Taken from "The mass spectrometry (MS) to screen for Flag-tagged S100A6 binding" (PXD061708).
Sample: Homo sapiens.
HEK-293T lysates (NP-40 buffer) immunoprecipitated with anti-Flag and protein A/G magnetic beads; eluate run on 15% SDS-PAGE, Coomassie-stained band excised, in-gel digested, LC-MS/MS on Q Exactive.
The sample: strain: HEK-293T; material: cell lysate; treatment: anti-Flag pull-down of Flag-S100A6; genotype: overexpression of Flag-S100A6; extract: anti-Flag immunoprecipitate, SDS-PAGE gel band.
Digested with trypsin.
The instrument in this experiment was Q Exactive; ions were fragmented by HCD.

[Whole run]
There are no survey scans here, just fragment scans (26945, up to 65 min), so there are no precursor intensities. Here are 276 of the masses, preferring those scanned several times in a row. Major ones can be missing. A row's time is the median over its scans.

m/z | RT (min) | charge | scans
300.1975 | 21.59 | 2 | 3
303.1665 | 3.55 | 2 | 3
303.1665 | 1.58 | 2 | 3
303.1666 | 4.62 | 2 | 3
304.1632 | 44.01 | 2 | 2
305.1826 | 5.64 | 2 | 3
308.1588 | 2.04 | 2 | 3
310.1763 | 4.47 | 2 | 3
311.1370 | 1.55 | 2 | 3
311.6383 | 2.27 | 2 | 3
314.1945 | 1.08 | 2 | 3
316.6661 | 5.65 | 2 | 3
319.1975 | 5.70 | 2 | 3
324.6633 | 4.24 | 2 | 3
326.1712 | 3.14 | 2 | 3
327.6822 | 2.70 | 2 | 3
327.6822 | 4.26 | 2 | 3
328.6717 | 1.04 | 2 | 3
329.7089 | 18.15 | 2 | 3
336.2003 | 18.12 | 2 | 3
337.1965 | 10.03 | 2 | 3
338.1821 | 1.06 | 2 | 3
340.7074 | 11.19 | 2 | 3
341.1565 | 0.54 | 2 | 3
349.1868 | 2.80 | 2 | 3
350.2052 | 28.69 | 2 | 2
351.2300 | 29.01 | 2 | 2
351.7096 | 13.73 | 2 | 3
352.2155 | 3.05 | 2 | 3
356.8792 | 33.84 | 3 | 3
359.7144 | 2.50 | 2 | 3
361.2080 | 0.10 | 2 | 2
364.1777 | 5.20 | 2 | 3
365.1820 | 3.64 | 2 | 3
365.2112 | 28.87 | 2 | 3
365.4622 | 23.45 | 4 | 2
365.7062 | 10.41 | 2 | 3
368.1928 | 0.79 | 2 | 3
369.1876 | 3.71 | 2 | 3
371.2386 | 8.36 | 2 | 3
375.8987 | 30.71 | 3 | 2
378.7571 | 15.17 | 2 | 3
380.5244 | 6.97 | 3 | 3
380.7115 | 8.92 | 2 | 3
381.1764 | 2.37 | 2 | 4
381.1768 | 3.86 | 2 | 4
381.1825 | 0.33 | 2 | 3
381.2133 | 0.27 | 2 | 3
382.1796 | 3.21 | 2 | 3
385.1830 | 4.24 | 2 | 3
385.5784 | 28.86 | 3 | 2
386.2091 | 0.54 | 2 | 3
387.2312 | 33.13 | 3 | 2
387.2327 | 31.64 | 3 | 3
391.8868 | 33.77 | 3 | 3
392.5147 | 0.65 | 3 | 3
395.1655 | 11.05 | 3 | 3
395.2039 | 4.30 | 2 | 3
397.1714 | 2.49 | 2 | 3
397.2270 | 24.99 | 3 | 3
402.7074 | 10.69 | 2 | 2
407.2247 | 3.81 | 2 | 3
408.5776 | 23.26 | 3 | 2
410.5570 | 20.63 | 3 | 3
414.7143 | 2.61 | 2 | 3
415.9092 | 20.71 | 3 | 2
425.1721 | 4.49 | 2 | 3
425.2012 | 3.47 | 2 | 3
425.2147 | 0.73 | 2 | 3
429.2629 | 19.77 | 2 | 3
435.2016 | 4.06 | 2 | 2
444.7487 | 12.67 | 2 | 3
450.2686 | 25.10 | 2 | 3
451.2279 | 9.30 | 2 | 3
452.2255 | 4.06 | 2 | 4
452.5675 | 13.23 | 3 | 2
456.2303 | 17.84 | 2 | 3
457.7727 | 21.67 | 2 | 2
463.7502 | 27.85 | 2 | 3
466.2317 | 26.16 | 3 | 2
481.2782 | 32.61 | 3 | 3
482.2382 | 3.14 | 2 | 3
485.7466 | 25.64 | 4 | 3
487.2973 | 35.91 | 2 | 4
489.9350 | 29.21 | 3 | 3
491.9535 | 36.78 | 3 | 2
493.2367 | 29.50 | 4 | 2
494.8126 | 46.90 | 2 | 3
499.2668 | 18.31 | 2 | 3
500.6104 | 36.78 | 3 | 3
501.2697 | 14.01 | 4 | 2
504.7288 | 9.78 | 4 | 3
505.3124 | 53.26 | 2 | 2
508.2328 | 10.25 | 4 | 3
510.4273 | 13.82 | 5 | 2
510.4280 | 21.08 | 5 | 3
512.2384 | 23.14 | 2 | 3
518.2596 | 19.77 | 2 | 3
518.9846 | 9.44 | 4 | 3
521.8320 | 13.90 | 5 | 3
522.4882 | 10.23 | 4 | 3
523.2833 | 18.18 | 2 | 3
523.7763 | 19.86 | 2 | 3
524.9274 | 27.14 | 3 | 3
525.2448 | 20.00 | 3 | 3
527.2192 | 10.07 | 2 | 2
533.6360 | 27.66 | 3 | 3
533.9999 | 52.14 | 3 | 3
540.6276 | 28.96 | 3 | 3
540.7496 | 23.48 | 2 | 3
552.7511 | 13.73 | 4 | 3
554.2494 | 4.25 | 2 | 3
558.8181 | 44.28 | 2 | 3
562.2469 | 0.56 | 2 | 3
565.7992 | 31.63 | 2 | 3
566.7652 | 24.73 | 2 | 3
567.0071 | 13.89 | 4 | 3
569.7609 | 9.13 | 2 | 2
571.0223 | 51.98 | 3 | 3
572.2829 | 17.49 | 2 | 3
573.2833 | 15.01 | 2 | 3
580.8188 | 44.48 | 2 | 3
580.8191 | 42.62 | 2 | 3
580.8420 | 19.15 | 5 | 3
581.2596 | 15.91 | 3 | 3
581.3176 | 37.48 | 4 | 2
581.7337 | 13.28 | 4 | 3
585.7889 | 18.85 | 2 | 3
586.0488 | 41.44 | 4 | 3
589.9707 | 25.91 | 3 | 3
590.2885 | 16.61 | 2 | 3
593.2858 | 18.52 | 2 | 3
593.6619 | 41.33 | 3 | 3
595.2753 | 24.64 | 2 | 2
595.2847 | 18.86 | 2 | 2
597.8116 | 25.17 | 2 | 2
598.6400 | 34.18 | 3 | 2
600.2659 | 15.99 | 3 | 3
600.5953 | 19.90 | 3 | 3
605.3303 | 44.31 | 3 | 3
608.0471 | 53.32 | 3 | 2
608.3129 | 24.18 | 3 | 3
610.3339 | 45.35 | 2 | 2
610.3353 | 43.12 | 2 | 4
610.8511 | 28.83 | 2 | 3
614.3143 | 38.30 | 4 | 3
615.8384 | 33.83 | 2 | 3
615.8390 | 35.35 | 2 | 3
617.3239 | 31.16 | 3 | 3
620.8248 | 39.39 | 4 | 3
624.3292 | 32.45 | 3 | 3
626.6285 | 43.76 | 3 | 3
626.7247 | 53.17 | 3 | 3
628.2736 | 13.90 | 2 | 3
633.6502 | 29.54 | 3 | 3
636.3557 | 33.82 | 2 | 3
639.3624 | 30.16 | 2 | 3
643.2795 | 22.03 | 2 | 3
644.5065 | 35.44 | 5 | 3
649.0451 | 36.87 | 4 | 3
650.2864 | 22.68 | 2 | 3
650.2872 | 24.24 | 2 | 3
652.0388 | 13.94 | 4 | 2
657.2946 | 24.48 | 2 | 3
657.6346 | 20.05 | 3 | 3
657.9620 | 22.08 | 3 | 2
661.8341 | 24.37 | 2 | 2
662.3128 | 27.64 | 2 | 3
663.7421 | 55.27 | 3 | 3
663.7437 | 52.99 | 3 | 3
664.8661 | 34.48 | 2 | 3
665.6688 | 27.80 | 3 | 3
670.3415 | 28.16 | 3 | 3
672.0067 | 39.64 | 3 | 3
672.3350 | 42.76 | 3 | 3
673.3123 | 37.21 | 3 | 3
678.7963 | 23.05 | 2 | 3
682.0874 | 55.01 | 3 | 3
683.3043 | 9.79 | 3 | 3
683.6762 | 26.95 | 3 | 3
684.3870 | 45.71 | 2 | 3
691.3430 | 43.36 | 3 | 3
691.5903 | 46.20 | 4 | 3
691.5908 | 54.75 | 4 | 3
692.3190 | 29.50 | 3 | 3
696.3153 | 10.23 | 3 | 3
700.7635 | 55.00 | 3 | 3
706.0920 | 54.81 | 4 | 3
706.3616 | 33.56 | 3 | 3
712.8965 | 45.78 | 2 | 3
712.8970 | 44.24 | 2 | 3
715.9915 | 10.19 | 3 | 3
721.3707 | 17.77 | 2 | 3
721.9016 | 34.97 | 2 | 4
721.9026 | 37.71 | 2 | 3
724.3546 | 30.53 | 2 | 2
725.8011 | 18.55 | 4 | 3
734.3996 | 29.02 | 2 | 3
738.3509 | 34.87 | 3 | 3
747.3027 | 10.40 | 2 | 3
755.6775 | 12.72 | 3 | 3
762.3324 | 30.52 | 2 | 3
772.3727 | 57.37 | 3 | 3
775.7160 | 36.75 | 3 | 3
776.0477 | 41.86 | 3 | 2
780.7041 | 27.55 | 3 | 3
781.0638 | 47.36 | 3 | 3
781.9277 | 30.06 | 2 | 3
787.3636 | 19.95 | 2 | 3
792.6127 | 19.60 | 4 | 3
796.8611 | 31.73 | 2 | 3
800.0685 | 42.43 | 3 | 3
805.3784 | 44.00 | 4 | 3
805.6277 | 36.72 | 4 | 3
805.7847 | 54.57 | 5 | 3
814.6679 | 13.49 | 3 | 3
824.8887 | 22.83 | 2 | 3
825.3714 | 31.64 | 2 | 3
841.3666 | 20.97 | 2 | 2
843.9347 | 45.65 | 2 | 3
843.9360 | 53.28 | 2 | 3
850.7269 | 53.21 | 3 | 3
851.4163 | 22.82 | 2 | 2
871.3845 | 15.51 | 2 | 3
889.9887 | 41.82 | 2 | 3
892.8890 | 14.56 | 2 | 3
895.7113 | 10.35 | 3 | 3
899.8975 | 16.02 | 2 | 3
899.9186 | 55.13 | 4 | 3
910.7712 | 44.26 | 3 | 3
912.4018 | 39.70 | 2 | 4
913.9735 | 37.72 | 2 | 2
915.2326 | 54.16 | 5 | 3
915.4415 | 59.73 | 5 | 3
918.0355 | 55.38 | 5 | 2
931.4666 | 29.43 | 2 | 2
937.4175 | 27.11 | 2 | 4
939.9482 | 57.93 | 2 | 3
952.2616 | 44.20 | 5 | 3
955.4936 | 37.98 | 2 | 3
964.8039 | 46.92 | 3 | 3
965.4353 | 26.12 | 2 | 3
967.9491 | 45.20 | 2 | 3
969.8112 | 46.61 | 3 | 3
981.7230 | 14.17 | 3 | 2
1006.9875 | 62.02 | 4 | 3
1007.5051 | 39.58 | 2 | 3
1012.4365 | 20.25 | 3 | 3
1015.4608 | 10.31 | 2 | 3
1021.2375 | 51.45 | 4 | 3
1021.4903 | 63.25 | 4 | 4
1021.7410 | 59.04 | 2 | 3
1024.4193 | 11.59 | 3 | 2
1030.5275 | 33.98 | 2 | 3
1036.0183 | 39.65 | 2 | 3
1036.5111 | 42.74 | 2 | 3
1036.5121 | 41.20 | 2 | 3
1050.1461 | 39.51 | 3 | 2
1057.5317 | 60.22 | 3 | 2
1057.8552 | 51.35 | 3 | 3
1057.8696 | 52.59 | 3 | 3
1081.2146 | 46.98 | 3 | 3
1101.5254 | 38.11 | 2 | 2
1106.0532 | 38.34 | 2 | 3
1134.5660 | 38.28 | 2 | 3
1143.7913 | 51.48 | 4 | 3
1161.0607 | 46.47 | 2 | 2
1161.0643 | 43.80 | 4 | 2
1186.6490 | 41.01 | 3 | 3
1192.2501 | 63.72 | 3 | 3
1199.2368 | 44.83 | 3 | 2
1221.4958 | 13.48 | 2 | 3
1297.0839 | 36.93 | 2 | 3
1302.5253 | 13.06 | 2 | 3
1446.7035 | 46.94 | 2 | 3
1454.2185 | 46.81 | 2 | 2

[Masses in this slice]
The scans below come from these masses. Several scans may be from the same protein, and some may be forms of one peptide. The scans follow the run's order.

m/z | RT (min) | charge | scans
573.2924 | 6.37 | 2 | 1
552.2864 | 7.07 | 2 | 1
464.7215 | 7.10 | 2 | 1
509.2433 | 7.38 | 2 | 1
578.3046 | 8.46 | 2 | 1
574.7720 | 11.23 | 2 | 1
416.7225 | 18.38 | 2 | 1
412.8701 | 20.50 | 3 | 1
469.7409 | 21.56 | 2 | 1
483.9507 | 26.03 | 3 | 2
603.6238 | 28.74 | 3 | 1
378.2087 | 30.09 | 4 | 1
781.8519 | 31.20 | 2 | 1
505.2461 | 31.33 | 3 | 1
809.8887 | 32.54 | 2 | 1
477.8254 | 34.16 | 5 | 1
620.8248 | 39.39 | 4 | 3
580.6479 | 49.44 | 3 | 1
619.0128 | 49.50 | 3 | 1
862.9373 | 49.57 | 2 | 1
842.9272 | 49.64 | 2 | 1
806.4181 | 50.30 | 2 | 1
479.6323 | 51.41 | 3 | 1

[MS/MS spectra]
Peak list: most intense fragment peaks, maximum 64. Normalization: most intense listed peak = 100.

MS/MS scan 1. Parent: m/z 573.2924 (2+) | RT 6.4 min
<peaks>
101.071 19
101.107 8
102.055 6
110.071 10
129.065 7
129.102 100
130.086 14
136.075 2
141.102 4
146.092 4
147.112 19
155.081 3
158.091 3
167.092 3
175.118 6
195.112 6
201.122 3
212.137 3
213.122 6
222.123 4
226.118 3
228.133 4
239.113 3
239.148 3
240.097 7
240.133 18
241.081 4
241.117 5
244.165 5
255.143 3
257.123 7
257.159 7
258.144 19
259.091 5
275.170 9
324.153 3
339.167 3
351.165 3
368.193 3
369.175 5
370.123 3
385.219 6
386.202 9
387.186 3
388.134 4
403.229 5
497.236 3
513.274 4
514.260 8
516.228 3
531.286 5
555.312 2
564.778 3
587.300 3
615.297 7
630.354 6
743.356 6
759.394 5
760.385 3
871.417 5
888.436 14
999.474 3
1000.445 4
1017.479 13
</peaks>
Best candidate: KEEEVQQQK
Confidence: confident, 99%
From: FAS-associated factor 2 (FAF2, Q96CS3)
Fragment matches:
m/z 129.102: y1-H2O
m/z 101.071: immonium Q
m/z 147.112: y1
m/z 258.144: b2
m/z 240.133: b2-H2O
m/z 130.086: y1-NH3
m/z 888.436: y7
m/z 1017.479: y8
m/z 386.202: y3-NH3
m/z 275.170: y2
m/z 101.107: a1
m/z 514.260: y4-NH3
m/z 257.123: internal QQ
m/z 615.297: b5
m/z 257.159: y2-H2O
m/z 385.219: y3-H2O
m/z 102.055: immonium E
m/z 743.356: b6
m/z 630.354: y5
m/z 871.417: b7
m/z 369.175: b3-H2O
m/z 259.091: internal EE
m/z 531.286: y4
m/z 759.394: y6
m/z 241.117: b2-NH3
m/z 403.229: y3
m/z 228.133: internal VQ
m/z 388.134: internal EEE
m/z 513.274: y4-H2O
m/z 1000.445: y8-NH3
m/z 241.081: internal EE-H2O
m/z 999.474: b8
m/z 370.123: internal EEE-H2O
m/z 587.300: a5
m/z 564.778: prec-NH3^2
m/z 387.186: b3
m/z 516.228: b4

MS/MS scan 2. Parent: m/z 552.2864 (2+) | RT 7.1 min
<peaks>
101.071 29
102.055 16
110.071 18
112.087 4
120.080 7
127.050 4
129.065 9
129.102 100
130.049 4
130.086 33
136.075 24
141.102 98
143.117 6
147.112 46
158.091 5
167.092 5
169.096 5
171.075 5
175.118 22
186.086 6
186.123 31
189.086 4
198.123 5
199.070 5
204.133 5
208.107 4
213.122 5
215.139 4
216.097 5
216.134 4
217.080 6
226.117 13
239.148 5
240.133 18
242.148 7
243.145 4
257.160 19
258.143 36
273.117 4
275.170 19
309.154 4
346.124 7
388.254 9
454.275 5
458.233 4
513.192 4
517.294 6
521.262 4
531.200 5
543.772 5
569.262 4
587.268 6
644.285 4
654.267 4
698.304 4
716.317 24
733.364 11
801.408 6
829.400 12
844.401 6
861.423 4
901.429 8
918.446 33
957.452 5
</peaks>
Best candidate: (cam)-KGQSEEIQK
Confidence: likely, 75%
Next best: K(cam)GQSEEIQK, unlikely, 15%
Too few site-determining ions to place the modification firmly.
From: Large ribosomal subunit protein eL24 (RPL24, P83731)
Fragment matches, assuming the first:
m/z 129.102: y1-H2O
m/z 147.112: y1
m/z 258.143: y2-NH3
m/z 130.086: y1-NH3
m/z 918.446: y8
m/z 186.123: b1
m/z 101.071: immonium Q
m/z 716.317: b6
m/z 275.170: y2
m/z 257.160: y2-H2O
m/z 102.055: immonium E
m/z 226.117: b2-NH3
m/z 829.400: b7
m/z 733.364: y6
m/z 388.254: y3
m/z 901.429: y8-NH3
m/z 346.124: internal SEE
m/z 801.408: a7
m/z 844.401: y7-NH3
m/z 517.294: y4
m/z 587.268: b5
m/z 543.772: prec-NH3^2
m/z 957.452: b8
m/z 698.304: b6-H2O
m/z 569.262: b5-H2O
m/z 243.145: b2
m/z 861.423: y7
m/z 458.233: b4
m/z 273.117: internal GQS

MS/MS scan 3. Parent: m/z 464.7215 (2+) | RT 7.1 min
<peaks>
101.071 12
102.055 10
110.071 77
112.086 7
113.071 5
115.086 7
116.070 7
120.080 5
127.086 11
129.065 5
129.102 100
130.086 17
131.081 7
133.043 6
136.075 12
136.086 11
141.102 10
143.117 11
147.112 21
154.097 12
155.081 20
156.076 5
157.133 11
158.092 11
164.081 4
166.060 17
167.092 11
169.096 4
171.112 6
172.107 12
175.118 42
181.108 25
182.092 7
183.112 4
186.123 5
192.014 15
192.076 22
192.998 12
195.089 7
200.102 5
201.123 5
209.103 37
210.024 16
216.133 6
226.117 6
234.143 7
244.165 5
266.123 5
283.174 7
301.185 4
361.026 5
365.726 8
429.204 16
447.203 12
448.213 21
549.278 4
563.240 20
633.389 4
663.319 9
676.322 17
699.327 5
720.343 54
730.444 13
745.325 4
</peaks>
Best candidate: AHGNSGMVR
Confidence: confident, 99%
From: Large ribosomal subunit protein eL33 (RPL35A, P18077)
Fragment matches:
m/z 110.071: immonium H
m/z 720.343: y7
m/z 175.118: y1
m/z 209.103: b2
m/z 181.108: a2
m/z 429.204: y8^2
m/z 158.092: y1-NH3
m/z 663.319: y6
m/z 112.086: immonium R-NH3
m/z 266.123: b3
m/z 549.278: y5

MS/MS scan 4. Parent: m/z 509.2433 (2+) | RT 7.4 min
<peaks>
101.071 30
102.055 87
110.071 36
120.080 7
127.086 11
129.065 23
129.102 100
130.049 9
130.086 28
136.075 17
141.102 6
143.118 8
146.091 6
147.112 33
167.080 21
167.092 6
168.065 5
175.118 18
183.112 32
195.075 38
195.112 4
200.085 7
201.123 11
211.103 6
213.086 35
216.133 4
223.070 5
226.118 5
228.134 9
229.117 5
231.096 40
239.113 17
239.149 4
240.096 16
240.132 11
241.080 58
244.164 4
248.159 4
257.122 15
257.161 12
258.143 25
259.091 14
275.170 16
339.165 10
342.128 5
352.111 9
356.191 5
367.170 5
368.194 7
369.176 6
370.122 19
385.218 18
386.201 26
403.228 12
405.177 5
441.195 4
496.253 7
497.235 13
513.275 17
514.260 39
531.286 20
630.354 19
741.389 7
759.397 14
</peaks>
Against scan 1, this peptide measures about 128.10 Da lighter. Recurring here: that scan's y1, y2, y3, y4, y5 and y6. Shifted by that mass: scan 1's b3 to 259.091 (b2 here).
Best candidate: EEEVQQQK
Confidence: confident, 99%
From: FAS-associated factor 2 (FAF2, Q96CS3)
Fragment matches:
m/z 129.102: y1-H2O
m/z 102.055: a1
m/z 241.080: b2-H2O
m/z 231.096: a2
m/z 514.260: y4-NH3
m/z 147.112: y1
m/z 101.071: immonium Q
m/z 130.086: y1-NH3
m/z 386.201: y3-NH3
m/z 258.143: y2-NH3
m/z 531.286: y4
m/z 370.122: b3-H2O
m/z 630.354: y5
m/z 385.218: y3-H2O
m/z 513.275: y4-H2O
m/z 275.170: y2
m/z 257.122: internal QQ
m/z 759.397: y6
m/z 259.091: b2
m/z 257.161: y2-H2O
m/z 403.228: y3
m/z 201.123: internal EV-CO
m/z 228.134: internal VQ
m/z 741.389: y6-H2O
m/z 229.117: internal EV
m/z 356.191: internal VQQ

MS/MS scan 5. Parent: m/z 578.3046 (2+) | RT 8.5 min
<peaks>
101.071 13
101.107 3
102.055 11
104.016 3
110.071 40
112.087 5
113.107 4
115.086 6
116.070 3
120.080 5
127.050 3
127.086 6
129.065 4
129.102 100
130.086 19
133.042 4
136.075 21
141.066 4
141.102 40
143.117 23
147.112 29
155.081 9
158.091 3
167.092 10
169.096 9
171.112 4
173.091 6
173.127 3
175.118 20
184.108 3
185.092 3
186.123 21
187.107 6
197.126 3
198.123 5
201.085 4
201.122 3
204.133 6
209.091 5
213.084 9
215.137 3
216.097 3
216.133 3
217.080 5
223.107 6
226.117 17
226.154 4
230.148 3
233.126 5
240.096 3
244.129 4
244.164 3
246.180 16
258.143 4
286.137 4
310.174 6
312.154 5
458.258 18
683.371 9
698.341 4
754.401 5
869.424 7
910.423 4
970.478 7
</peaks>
Best candidate: K(cam)TDAPQPDVK
Confidence: possible, 50%
Next best: (cam)-KTDAPQPDVK, possible, 40%
Too few site-determining ions to place the modification firmly.
From: Calnexin (CANX, P27824)
Fragment matches, assuming the first:
m/z 129.102: y1-H2O
m/z 147.112: y1
m/z 130.086: y1-NH3
m/z 458.258: y4
m/z 246.180: y2
m/z 101.071: immonium Q
m/z 683.371: y6
m/z 970.478: y9
m/z 869.424: y8
m/z 754.401: y7
m/z 698.341: b6
m/z 910.423: b8
m/z 101.107: immonium K

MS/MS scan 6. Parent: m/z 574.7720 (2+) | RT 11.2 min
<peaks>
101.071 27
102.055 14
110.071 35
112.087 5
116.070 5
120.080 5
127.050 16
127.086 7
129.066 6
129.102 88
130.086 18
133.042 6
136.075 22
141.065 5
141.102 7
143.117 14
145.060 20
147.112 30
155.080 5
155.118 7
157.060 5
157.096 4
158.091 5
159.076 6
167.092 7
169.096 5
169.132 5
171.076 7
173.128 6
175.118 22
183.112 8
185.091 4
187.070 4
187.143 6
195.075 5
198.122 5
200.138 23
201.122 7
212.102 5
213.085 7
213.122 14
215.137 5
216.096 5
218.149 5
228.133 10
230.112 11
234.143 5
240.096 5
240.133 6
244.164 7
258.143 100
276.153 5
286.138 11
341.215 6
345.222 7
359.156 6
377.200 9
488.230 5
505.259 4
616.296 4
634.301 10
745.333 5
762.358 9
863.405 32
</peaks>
Best candidate: (cam)-DLTQEQTEK
Confidence: likely, 70%
From: FAS-associated factor 2 (FAF2, Q96CS3), if the peptide is right
Fragment matches:
m/z 258.143: a2
m/z 129.102: y1-H2O
m/z 863.405: y7
m/z 147.112: y1
m/z 101.071: immonium Q
m/z 145.060: a1
m/z 130.086: y1-NH3
m/z 102.055: immonium E
m/z 286.138: b2
m/z 634.301: y5
m/z 377.200: y3
m/z 762.358: y6
m/z 359.156: internal TQE
m/z 276.153: y2
m/z 488.230: y4-NH3
m/z 745.333: y6-NH3
m/z 616.296: y5-H2O
m/z 505.259: y4

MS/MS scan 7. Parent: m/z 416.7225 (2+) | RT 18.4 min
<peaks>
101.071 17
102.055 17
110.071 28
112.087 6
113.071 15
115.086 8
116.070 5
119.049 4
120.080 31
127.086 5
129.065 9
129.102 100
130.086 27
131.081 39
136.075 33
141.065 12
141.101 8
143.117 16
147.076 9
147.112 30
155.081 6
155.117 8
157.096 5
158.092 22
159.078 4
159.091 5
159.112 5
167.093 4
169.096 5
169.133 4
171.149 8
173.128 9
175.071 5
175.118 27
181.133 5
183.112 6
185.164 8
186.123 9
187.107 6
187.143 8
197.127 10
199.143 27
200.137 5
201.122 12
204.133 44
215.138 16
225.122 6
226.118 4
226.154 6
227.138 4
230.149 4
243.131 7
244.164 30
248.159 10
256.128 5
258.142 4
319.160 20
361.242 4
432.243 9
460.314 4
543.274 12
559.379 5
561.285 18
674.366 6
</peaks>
Best candidate: (cam)-TIELDGK
Confidence: probable, 90%
From: Ras-related protein Rab-1B (RAB1B, Q9H0U4) (or a close relative)
Fragment matches:
m/z 129.102: y1-H2O
m/z 204.133: y2
m/z 131.081: a1
m/z 147.112: y1
m/z 244.164: a2
m/z 130.086: y1-NH3
m/z 319.160: y3
m/z 561.285: y5
m/z 102.055: immonium E
m/z 543.274: y5-H2O
m/z 432.243: y4
m/z 186.123: y2-H2O
m/z 187.107: y2-NH3
m/z 674.366: y6
m/z 159.078: b1

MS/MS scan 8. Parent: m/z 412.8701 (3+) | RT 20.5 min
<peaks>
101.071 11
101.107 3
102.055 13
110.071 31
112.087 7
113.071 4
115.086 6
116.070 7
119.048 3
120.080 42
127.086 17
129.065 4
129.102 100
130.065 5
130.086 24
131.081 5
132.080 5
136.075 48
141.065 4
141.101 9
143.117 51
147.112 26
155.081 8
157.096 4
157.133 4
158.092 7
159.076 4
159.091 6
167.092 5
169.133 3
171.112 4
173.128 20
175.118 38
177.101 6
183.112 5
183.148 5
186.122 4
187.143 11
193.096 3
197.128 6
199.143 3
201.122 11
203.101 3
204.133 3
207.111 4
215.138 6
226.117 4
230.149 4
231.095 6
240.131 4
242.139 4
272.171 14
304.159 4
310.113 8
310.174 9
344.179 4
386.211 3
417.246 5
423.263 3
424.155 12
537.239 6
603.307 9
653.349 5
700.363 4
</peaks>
Best candidate: DH(cam)NIPGELER
Confidence: unlikely, 35%
Next best: (cam)-DHNIPGELER, unlikely, 30%; D(cam)HNIPGELER, unlikely, 10%
Too few site-determining ions to place the modification firmly.
From: Myosin-10 (MYH10, P35580), if the peptide is right
Fragment matches, assuming the first:
m/z 175.118: y1
m/z 110.071: immonium H
m/z 102.055: immonium E
m/z 424.155: b3
m/z 603.307: y5
m/z 310.113: b2
m/z 158.092: y1-NH3
m/z 112.087: immonium R-NH3
m/z 537.239: b4
m/z 417.246: y3
m/z 304.159: y2
m/z 700.363: y6

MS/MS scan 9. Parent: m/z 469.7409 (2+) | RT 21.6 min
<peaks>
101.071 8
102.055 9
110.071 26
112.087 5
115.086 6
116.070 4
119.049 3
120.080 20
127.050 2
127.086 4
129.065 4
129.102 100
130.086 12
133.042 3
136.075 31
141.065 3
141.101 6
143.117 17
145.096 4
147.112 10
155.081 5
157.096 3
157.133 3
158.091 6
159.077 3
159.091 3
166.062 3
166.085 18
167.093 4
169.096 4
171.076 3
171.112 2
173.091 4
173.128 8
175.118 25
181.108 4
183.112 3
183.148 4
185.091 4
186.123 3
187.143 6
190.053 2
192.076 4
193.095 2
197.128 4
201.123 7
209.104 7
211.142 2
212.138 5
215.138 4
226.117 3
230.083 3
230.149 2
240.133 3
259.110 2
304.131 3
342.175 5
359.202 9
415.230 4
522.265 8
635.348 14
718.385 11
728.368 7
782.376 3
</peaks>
Best candidate: (cam)-VM(ox)LYPSR
Confidence: probable, 90%
From: Large ribosomal subunit protein eL33 (RPL35A, P18077)
Fragment matches:
m/z 129.102: a1
m/z 136.075: immonium Y
m/z 175.118: y1
m/z 635.348: y5
m/z 718.385: y6-CH4SO
m/z 359.202: y3
m/z 522.265: y4
m/z 158.091: y1-NH3
m/z 342.175: y3-NH3
m/z 112.087: immonium R-NH3
m/z 185.091: internal PS
m/z 157.096: b1
m/z 782.376: y6
m/z 304.131: b2
m/z 240.133: b2-CH4SO

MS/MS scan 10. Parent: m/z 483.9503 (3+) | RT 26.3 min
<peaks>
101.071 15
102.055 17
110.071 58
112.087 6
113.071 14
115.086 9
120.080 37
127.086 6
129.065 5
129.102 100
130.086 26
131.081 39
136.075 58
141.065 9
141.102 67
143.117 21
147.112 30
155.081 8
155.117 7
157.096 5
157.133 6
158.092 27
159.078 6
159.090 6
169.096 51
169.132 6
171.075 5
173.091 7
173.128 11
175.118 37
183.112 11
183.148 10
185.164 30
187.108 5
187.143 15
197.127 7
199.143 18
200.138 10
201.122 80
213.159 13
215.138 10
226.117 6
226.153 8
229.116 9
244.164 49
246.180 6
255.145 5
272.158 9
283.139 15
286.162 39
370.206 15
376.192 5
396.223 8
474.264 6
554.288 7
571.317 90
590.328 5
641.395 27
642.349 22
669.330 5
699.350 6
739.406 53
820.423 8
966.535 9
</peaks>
Best candidate: (cam)-TIVITSHPGQIVK
Confidence: possible, 50%
Next best: TIVITSH(cam)PGQIVK, unlikely, 15%
Too few site-determining ions to place the modification firmly.
From: DnaJ homolog subfamily A member 1 (DNAJA1, P31689), if the peptide is right
Fragment matches, assuming the first:
m/z 129.102: y1-H2O
m/z 110.071: immonium H
m/z 244.164: y4^2
m/z 131.081: a1
m/z 147.112: y1
m/z 641.395: y6
m/z 130.086: y1-NH3
m/z 101.071: immonium Q
m/z 283.139: internal PGQ
m/z 272.158: b2
m/z 966.535: y9
m/z 396.223: b7-H2O^2
m/z 246.180: y2
m/z 159.078: b1

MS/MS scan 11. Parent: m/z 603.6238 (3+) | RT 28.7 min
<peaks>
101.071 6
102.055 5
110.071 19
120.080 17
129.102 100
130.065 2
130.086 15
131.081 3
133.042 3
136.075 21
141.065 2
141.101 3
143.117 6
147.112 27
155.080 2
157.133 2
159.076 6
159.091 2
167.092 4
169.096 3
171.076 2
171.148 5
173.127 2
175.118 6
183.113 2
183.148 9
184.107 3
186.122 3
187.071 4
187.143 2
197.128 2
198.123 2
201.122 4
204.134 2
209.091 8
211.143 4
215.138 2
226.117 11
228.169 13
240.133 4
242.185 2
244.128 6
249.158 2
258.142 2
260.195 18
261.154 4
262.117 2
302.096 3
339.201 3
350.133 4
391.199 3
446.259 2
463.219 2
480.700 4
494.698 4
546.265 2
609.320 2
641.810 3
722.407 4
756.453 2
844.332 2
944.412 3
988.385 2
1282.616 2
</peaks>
Best candidate: DKFNEC(cam)GHVLYADIK
Confidence: confident, 99%
From: Heterogeneous nuclear ribonucleoprotein M (HNRNPM, P52272)
Fragment matches:
m/z 129.102: y1-H2O
m/z 147.112: y1
m/z 136.075: immonium Y
m/z 110.071: immonium H
m/z 260.195: y2
m/z 120.080: immonium F
m/z 130.086: y1-NH3
m/z 226.117: b2-H2O
m/z 244.128: b2
m/z 102.055: immonium E
m/z 494.698: b8^2
m/z 350.133: internal YAD
m/z 722.407: y6
m/z 133.042: immonium C(cam)
m/z 391.199: b3
m/z 242.185: y2-H2O
m/z 609.320: y5
m/z 463.219: internal LYAD
m/z 988.385: b8
m/z 446.259: y4

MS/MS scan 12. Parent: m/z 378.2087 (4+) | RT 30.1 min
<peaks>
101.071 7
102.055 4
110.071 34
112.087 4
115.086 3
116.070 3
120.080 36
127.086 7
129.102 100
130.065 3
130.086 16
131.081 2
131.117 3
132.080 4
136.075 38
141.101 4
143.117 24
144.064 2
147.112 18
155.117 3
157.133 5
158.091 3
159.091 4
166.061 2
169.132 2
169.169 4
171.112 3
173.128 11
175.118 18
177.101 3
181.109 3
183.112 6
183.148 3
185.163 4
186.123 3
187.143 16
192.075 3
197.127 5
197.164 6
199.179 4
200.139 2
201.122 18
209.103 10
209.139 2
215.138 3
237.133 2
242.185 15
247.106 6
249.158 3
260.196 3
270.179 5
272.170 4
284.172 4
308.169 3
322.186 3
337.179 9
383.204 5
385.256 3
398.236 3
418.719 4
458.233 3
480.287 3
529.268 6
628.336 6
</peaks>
Best candidate: (cam)-VIQYLAHVASSHK
Confidence: likely, 70%
From: Myosin-10 (MYH10, P35580), if the peptide is right
Fragment matches:
m/z 129.102: a1
m/z 136.075: immonium Y
m/z 110.071: immonium H
m/z 143.117: internal VA-CO
m/z 147.112: y1
m/z 130.086: y1-NH3
m/z 242.185: a2
m/z 209.103: internal AH
m/z 101.071: immonium Q
m/z 628.336: y6
m/z 529.268: y5
m/z 383.204: y7^2
m/z 270.179: b2
m/z 418.719: y8^2
m/z 284.172: y2
m/z 171.112: internal VA
m/z 398.236: b3
m/z 322.186: internal LAH
m/z 458.233: y4
m/z 308.169: internal AHV
m/z 177.101: y3-H2O^2
m/z 181.109: internal AH-CO
m/z 209.139: internal HV-CO
m/z 237.133: internal HV

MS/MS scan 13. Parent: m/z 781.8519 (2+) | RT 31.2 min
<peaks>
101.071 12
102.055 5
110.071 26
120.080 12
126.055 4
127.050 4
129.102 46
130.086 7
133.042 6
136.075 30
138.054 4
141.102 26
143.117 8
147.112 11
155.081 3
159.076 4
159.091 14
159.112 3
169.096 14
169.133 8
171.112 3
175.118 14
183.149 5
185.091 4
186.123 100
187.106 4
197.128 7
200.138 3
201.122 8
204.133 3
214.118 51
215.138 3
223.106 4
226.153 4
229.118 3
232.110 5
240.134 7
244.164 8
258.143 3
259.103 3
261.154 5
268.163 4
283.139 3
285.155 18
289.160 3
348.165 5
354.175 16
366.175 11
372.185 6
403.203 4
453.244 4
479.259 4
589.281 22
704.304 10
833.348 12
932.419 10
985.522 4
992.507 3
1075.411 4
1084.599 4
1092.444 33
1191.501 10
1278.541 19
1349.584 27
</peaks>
Best candidate: (cam)-GVASVC(cam)VEDWNNR
Confidence: likely, 70%
Fragment matches:
m/z 186.123: a2
m/z 214.118: b2
m/z 1092.444: y8
m/z 1349.584: y11
m/z 589.281: y4
m/z 1278.541: y10
m/z 285.155: b3
m/z 354.175: b4-H2O
m/z 169.096: internal SV-H2O
m/z 159.091: immonium W
m/z 175.118: y1
m/z 833.348: y6
m/z 1191.501: y9
m/z 704.304: y5
m/z 932.419: y7
m/z 143.117: internal VA-CO
m/z 201.122: internal VE-CO
m/z 240.134: internal VAS-H2O
m/z 372.185: b4
m/z 133.042: immonium C(cam)
m/z 102.055: immonium E
m/z 159.076: internal AS
m/z 453.244: b5-H2O
m/z 187.106: internal SV
m/z 403.203: y3
m/z 1075.411: y8-NH3
m/z 171.112: internal VA
m/z 258.143: internal VAS
m/z 289.160: y2
m/z 159.112: internal SV-CO
m/z 229.118: internal VE

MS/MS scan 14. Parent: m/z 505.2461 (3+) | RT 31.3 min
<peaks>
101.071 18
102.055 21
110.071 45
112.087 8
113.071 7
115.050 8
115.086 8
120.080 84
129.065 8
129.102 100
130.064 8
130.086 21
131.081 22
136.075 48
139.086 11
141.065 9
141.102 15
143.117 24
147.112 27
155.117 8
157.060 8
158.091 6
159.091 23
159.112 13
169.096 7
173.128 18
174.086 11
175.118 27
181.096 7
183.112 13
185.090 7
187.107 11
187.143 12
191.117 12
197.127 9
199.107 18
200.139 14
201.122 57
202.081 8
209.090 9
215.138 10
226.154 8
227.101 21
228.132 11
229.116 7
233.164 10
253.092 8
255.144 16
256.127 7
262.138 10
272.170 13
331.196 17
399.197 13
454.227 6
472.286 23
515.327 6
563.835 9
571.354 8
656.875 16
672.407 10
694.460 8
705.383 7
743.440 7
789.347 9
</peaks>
Best candidate: (cam)-TPELNLDQFHDK
Confidence: unlikely, 25%
Next best: TPE(cam)LNLDQFHDK, unlikely, 15%
Too few site-determining ions to place the modification firmly.
From: Calnexin (CANX, P27824), if the peptide is right
Fragment matches, assuming the first:
m/z 129.102: y1-H2O
m/z 120.080: immonium F
m/z 110.071: immonium H
m/z 147.112: y1
m/z 131.081: a1
m/z 102.055: immonium E
m/z 130.086: y1-NH3
m/z 101.071: immonium Q
m/z 399.197: y3
m/z 228.132: a2
m/z 262.138: y2
m/z 789.347: y6
m/z 256.127: b2
m/z 454.227: internal PELN

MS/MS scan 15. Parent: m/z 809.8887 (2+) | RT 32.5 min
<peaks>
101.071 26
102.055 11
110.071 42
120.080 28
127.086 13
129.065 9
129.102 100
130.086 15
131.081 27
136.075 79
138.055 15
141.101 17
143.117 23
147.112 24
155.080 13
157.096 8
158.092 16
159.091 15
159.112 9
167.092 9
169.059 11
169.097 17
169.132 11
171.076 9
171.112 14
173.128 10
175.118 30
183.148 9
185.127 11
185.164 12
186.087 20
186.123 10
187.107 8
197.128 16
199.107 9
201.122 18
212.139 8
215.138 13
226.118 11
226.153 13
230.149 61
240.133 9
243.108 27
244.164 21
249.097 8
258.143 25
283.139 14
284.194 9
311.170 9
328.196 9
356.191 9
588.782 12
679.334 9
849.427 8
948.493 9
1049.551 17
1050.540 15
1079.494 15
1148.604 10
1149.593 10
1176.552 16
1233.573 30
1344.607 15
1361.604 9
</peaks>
Best candidate: (cam)-TVQGPPTSDDIFER
Confidence: unlikely, 35%
From: Ornithine aminotransferase, mitochondrial (OAT, P04181), if the peptide is right
Fragment matches:
m/z 230.149: a2
m/z 1233.573: y11
m/z 175.118: y1
m/z 120.080: immonium F
m/z 131.081: a1
m/z 101.071: immonium Q
m/z 258.143: b2
m/z 158.092: y1-NH3
m/z 1176.552: y10
m/z 1344.607: y12-NH3
m/z 1079.494: y9
m/z 283.139: internal QGP
m/z 588.782: y10^2
m/z 102.055: immonium E
m/z 240.133: b2-H2O
m/z 679.334: y5

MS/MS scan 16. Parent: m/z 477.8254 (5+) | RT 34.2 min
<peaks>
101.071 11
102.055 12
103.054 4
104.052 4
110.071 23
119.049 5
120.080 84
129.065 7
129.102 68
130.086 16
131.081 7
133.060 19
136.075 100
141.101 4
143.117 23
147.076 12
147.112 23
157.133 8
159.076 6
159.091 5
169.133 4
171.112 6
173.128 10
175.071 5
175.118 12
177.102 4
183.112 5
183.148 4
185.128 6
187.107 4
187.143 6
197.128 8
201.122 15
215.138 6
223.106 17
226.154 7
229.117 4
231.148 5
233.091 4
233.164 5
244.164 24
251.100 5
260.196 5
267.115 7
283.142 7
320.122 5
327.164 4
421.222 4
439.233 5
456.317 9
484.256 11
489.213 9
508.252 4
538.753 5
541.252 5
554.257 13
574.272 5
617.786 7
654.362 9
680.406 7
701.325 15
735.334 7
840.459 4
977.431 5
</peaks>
Best candidate: KYFDFLSSYSAVNQGHC(cam)HPK
Confidence: confident, 99%
From: Ornithine aminotransferase, mitochondrial (OAT, P04181)
Fragment matches:
m/z 136.075: immonium Y
m/z 120.080: immonium F
m/z 129.102: y1-H2O
m/z 244.164: y2
m/z 110.071: immonium H
m/z 143.117: internal AV-CO
m/z 147.112: y1
m/z 223.106: internal SY-CO
m/z 130.086: y1-NH3
m/z 201.122: internal LS
m/z 701.325: b5
m/z 554.257: b4
m/z 147.076: internal SS-CO
m/z 101.071: immonium Q
m/z 173.128: internal LS-CO
m/z 617.786: y11^2
m/z 735.334: y6
m/z 226.154: y2-H2O
m/z 131.081: internal SA-CO
m/z 171.112: internal AV
m/z 159.076: internal SA
m/z 175.071: internal SS
m/z 977.431: y8
m/z 574.272: y10^2
m/z 541.252: y4
m/z 183.112: internal LS-H2O
m/z 251.100: internal SY
m/z 439.233: b3
m/z 538.753: y9^2
m/z 233.091: internal SY-H2O
m/z 421.222: b3-H2O

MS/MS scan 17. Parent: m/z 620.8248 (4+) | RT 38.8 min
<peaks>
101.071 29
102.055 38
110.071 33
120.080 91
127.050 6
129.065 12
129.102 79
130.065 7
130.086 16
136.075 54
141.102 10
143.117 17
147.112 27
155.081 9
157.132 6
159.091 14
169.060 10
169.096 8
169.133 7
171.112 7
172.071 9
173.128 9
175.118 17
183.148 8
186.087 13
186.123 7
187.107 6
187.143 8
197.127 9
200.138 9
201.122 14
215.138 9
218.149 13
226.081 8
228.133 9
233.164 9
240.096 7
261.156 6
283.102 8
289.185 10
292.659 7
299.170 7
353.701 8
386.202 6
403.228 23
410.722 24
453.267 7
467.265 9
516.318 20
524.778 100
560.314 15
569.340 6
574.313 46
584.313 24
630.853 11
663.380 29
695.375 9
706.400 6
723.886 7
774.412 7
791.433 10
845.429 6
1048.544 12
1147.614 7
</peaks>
Best candidate: VRLGEHNIEVLEGNEQFINAAK
Confidence: confident, 99%
From: Serine protease 1 (PRSS1, P07477) (or a close relative)
Fragment matches:
m/z 524.778: b9^2
m/z 120.080: b2-NH3^2
m/z 129.102: y1-H2O
m/z 574.313: b10^2
m/z 102.055: immonium E
m/z 110.071: immonium H
m/z 101.071: immonium Q
m/z 663.380: y6
m/z 147.112: y1
m/z 403.228: y4
m/z 143.117: internal LG-CO
m/z 130.086: y1-NH3
m/z 201.122: y2-NH3
m/z 186.087: internal NA
m/z 218.149: y2
m/z 1048.544: b9
m/z 630.853: b11^2
m/z 289.185: y3
m/z 791.433: y7
m/z 233.164: internal FI-CO
m/z 172.071: internal GN
m/z 695.375: b12^2
m/z 200.138: y2-H2O
m/z 228.133: internal NI
m/z 171.112: internal LG
m/z 774.412: y7-NH3
m/z 299.170: internal INA
m/z 723.886: b13^2
m/z 1147.614: b10
m/z 845.429: b15^2
m/z 386.202: y4-NH3
m/z 261.156: internal FI

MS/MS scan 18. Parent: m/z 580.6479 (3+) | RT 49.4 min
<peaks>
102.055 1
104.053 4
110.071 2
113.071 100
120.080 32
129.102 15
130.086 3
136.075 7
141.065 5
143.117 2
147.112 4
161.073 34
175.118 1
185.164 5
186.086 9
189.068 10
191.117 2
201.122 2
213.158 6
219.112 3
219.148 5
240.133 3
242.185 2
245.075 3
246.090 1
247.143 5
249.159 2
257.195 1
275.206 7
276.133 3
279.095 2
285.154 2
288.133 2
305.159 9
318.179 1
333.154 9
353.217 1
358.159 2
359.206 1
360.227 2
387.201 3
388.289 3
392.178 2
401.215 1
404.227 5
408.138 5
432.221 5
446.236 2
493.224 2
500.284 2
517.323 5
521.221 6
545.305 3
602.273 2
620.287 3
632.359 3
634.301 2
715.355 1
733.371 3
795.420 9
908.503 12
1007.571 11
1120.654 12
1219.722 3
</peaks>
Best candidate: GMGGAFVLVLYDEIKK
Confidence: likely, 70%
Next best: GMGGAFVLVLYDELKK, unlikely, 30%
The I/L forms fit the peaks equally well.
From: ADP/ATP translocase 2 (SLC25A5, P05141) (or a close relative)
Fragment matches, assuming the first:
m/z 161.073: a2
m/z 120.080: immonium F
m/z 129.102: y1-H2O
m/z 1120.654: y9
m/z 908.503: y7
m/z 1007.571: y8
m/z 189.068: b2
m/z 795.420: y6
m/z 186.086: internal GGA
m/z 333.154: internal GGAF
m/z 136.075: immonium Y
m/z 275.206: y2
m/z 213.158: internal VL
m/z 521.221: internal LYDE
m/z 408.138: internal YDE
m/z 185.164: internal VL-CO
m/z 219.148: internal FV-CO
m/z 247.143: internal FV
m/z 147.112: y1
m/z 104.053: immonium M
m/z 1219.722: y10
m/z 632.359: y5
m/z 620.287: b7
m/z 388.289: y3
m/z 733.371: b8
m/z 219.112: internal AF
m/z 276.133: internal GAF
m/z 130.086: y1-NH3
m/z 245.075: internal DE
m/z 242.185: internal IK
m/z 279.095: internal YD
m/z 358.159: internal DEI
m/z 392.178: internal LYD
m/z 191.117: internal AF-CO
m/z 360.227: internal FVL
m/z 602.273: b7-H2O
m/z 715.355: b8-H2O
m/z 318.179: internal AFV
m/z 246.090: b3
m/z 102.055: immonium E
m/z 257.195: y2-H2O

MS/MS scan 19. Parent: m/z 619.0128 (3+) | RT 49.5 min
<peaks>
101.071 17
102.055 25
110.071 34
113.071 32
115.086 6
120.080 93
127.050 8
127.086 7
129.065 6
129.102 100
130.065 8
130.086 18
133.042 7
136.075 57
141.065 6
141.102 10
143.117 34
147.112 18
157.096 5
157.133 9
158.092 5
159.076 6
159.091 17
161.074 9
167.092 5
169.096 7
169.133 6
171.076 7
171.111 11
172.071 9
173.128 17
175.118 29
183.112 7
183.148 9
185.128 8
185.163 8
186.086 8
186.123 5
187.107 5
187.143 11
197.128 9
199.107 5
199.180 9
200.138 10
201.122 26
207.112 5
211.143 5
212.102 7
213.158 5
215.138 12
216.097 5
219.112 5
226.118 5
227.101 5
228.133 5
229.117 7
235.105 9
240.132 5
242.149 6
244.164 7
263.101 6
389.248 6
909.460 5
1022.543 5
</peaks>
Best candidate: unassigned

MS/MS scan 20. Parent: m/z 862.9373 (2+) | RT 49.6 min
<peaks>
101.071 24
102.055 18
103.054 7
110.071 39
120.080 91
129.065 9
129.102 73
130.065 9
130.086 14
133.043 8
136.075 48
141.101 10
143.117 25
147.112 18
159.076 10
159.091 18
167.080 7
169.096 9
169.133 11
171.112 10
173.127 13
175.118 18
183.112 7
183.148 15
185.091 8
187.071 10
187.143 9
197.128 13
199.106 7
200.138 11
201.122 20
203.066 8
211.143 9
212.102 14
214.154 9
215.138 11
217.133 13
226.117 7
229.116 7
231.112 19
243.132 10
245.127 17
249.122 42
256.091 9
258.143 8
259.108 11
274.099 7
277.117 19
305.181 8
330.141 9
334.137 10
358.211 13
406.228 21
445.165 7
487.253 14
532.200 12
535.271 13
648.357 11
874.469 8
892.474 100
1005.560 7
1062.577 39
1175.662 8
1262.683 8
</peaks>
Best candidate: EFADSLGIPFLETSAK
Confidence: confident, 99%
From: Ras-related protein Rab-1B (RAB1B, Q9H0U4) (or a close relative)
Fragment matches:
m/z 892.474: y8
m/z 120.080: immonium F
m/z 129.102: y1-H2O
m/z 249.122: a2
m/z 1062.577: y10
m/z 143.117: internal LG-CO
m/z 406.228: y4
m/z 201.122: y2-NH3
m/z 277.117: b2
m/z 102.055: a1
m/z 147.112: y1
m/z 245.127: internal PF
m/z 183.148: internal IP-CO
m/z 487.253: internal PFLE
m/z 130.086: y1-NH3
m/z 217.133: internal PF-CO
m/z 358.211: internal IPF
m/z 535.271: y5
m/z 532.200: b5-H2O
m/z 259.108: b2-H2O
m/z 215.138: internal LE-CO
m/z 200.138: y2-H2O
m/z 648.357: y6
m/z 171.112: internal LG
m/z 243.132: internal LE
m/z 159.076: internal SA
m/z 187.071: internal AD
m/z 334.137: internal FAD
m/z 211.143: internal IP
m/z 330.141: b3-H2O
m/z 1262.683: y12
m/z 258.143: internal SLG
m/z 1175.662: y11
m/z 305.181: y3
m/z 203.066: internal DS
m/z 874.469: y8-H2O
m/z 445.165: b4-H2O
m/z 1005.560: y9

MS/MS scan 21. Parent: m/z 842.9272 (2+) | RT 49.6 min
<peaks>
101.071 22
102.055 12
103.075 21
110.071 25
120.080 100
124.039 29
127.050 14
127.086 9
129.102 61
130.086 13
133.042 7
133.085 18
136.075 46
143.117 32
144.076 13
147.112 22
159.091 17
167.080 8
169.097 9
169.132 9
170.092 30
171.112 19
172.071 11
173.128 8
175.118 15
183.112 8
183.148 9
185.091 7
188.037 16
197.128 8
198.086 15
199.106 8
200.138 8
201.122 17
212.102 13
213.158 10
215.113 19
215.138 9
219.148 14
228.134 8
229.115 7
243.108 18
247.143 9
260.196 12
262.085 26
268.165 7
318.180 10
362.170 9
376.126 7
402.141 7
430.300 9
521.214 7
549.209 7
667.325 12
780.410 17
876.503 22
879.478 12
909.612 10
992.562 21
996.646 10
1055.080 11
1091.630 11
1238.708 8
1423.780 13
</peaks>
Best candidate: (cam)-GM(ox)GGAFVLVLYDEIK
Confidence: possible, 60%
Next best: (cam)-GM(ox)GGAFVLVLYDELK, unlikely, 10%
The I/L forms fit the peaks equally well.
From: ADP/ATP translocase 2 (SLC25A5, P05141) (or a close relative), if the peptide is right
Fragment matches, assuming the first:
m/z 120.080: immonium F
m/z 129.102: y1-H2O
m/z 136.075: immonium Y
m/z 262.085: b2
m/z 147.112: y1
m/z 992.562: y8
m/z 780.410: y6
m/z 198.086: b2-CH4SO
m/z 130.086: y1-NH3
m/z 1423.780: y13
m/z 260.196: y2
m/z 879.478: y7
m/z 102.055: immonium E
m/z 667.325: y5
m/z 1091.630: y9
m/z 318.180: internal AFV
m/z 1238.708: y10
m/z 376.126: b4

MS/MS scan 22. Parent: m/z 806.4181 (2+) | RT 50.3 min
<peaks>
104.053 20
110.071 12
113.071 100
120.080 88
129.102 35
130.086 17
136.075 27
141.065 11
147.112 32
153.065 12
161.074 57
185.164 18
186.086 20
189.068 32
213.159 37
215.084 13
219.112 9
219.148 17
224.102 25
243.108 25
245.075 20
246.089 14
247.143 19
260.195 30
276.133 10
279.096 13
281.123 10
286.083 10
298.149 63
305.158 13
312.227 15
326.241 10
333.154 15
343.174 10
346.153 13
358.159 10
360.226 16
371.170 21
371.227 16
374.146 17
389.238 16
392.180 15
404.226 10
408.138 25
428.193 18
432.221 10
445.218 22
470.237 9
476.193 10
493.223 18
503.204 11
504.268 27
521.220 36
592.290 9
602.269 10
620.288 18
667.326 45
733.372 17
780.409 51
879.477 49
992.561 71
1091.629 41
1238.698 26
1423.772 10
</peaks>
Best candidate: GMGGAFVLVLYDEIK
Confidence: likely, 70%
Next best: GMGGAFVLVLYDELK, unlikely, 30%
The I/L forms fit the peaks equally well.
From: ADP/ATP translocase 2 (SLC25A5, P05141) (or a close relative)
Fragment matches, assuming the first:
m/z 120.080: immonium F
m/z 992.561: y8
m/z 161.074: a2
m/z 780.409: y6
m/z 879.477: y7
m/z 667.326: y5
m/z 1091.629: y9
m/z 213.159: internal VL
m/z 521.220: b6
m/z 129.102: y1-H2O
m/z 147.112: y1
m/z 189.068: b2
m/z 260.195: y2
m/z 136.075: immonium Y
m/z 504.268: y4
m/z 1238.698: y10
m/z 408.138: internal YDE
m/z 245.075: internal DE
m/z 186.086: internal GGA
m/z 104.053: immonium M
m/z 247.143: internal FV
m/z 620.288: b7
m/z 493.223: a6
m/z 185.164: internal VL-CO
m/z 219.148: internal FV-CO
m/z 374.146: b5
m/z 733.372: b8
m/z 130.086: y1-NH3
m/z 360.226: internal FVL
m/z 389.238: y3
m/z 371.227: y3-H2O
m/z 312.227: internal VLV
m/z 392.180: internal LYD
m/z 333.154: internal GGAF
m/z 246.089: b3
m/z 346.153: a5
m/z 279.096: internal YD
m/z 503.204: b6-H2O
m/z 276.133: internal GAF
m/z 326.241: internal LVL
m/z 358.159: internal DEI
m/z 602.269: b7-H2O
m/z 1423.772: y13
m/z 592.290: a7
m/z 219.112: internal AF

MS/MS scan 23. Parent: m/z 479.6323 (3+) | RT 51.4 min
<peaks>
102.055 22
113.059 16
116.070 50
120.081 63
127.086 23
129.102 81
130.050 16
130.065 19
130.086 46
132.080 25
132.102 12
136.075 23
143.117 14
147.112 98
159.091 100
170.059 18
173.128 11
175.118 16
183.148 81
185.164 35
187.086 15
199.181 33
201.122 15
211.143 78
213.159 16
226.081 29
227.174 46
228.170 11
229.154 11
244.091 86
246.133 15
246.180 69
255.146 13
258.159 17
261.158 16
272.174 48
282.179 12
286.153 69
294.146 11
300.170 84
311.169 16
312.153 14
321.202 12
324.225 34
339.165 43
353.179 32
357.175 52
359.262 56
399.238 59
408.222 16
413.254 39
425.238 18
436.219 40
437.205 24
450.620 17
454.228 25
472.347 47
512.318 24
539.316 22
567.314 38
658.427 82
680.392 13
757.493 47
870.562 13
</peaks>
Best candidate: ENLPLIVWLLVK
Confidence: confident, 99%
From: Dolichol-phosphate mannosyltransferase subunit 1 (DPM1, O60762)
Fragment matches:
m/z 159.091: immonium W
m/z 147.112: y1
m/z 244.091: b2
m/z 300.170: internal WL
m/z 658.427: y5
m/z 129.102: y1-H2O
m/z 183.148: internal LP-CO
m/z 211.143: internal LP
m/z 286.153: internal VW
m/z 246.180: y2
m/z 399.238: internal IVW
m/z 359.262: y3
m/z 357.175: b3
m/z 272.174: internal WL-CO
m/z 757.493: y6
m/z 472.347: y4
m/z 227.174: internal LI
m/z 130.086: y1-NH3
m/z 339.165: b3-H2O
m/z 436.219: b4-H2O
m/z 413.254: internal WLL
m/z 567.314: b5
m/z 185.164: internal IV-CO
m/z 324.225: internal LPL
m/z 199.181: internal LI-CO
m/z 226.081: b2-H2O
m/z 454.228: b4
m/z 512.318: internal LIVW
m/z 437.205: b4-NH3
m/z 539.316: a5
m/z 102.055: a1
m/z 258.159: internal VW-CO
m/z 213.159: internal IV
m/z 680.392: b6
m/z 321.202: y5-NH3^2
m/z 229.154: y2-NH3
m/z 228.170: y2-H2O

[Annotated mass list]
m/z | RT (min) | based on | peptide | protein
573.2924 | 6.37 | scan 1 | KEEEVQQQK | FAF2
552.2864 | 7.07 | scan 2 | (cam)-KGQSEEIQK (site uncertain) | RPL24
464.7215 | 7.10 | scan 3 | AHGNSGMVR | RPL35A
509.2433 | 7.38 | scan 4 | EEEVQQQK | FAF2
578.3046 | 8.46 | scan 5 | K(cam)TDAPQPDVK (site uncertain) | CANX
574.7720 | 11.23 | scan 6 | (cam)-DLTQEQTEK (uncertain) | FAF2, if the peptide is right
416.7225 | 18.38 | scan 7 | (cam)-TIELDGK | RAB1B (or a close relative)
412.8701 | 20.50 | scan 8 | DH(cam)NIPGELER (only a guess) | MYH10, if the peptide is right
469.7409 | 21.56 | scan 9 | (cam)-VM(ox)LYPSR | RPL35A
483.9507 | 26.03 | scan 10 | (cam)-TIVITSHPGQIVK (uncertain) | DNAJA1, if the peptide is right
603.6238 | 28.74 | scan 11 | DKFNEC(cam)GHVLYADIK | HNRNPM
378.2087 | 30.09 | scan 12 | (cam)-VIQYLAHVASSHK (uncertain) | MYH10, if the peptide is right
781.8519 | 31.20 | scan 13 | (cam)-GVASVC(cam)VEDWNNR (uncertain) | -
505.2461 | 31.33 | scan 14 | (cam)-TPELNLDQFHDK (only a guess) | CANX, if the peptide is right
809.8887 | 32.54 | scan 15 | (cam)-TVQGPPTSDDIFER (only a guess) | OAT, if the peptide is right
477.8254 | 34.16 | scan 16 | KYFDFLSSYSAVNQGHC(cam)HPK | OAT
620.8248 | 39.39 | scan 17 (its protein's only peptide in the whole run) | VRLGEHNIEVLEGNEQFINAAK | PRSS1 (or a close relative) (rests on one peptide)
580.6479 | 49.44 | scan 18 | GMGGAFVLVLYDEIKK (I or L uncertain) | SLC25A5 (or a close relative)
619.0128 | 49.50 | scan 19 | unknown | -
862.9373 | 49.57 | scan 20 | EFADSLGIPFLETSAK | RAB1B (or a close relative)
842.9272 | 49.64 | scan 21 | (cam)-GM(ox)GGAFVLVLYDEIK (uncertain) | SLC25A5 (or a close relative), if the peptide is right
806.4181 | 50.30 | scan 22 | GMGGAFVLVLYDEIK (I or L uncertain) | SLC25A5 (or a close relative)
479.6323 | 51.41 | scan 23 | ENLPLIVWLLVK | DPM1

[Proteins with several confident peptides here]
- Scans 1 and 4: 2 peptides of FAS-associated factor 2 (FAF2, Q96CS3). These scans cover residues 321-329 of its 445 residues. Scan 6 may belong here too.
- Scans 3 and 9: 2 peptides of Large ribosomal subunit protein eL33 (RPL35A, P18077). These scans cover residues 77-85 and 103-109 of its 110 residues.
- Scans 7 and 20: 2 peptides of Ras-related protein Rab-1B (RAB1B, Q9H0U4). These scans cover residues 49-55 and 138-153 of its 201 residues. Each could also come from a close relative.
- Scans 18 and 22: 2 peptides of ADP/ATP translocase 2 (SLC25A5, P05141). These scans cover residues 281-296 of its 298 residues. Each could also come from a close relative. Scan 21 may belong here too.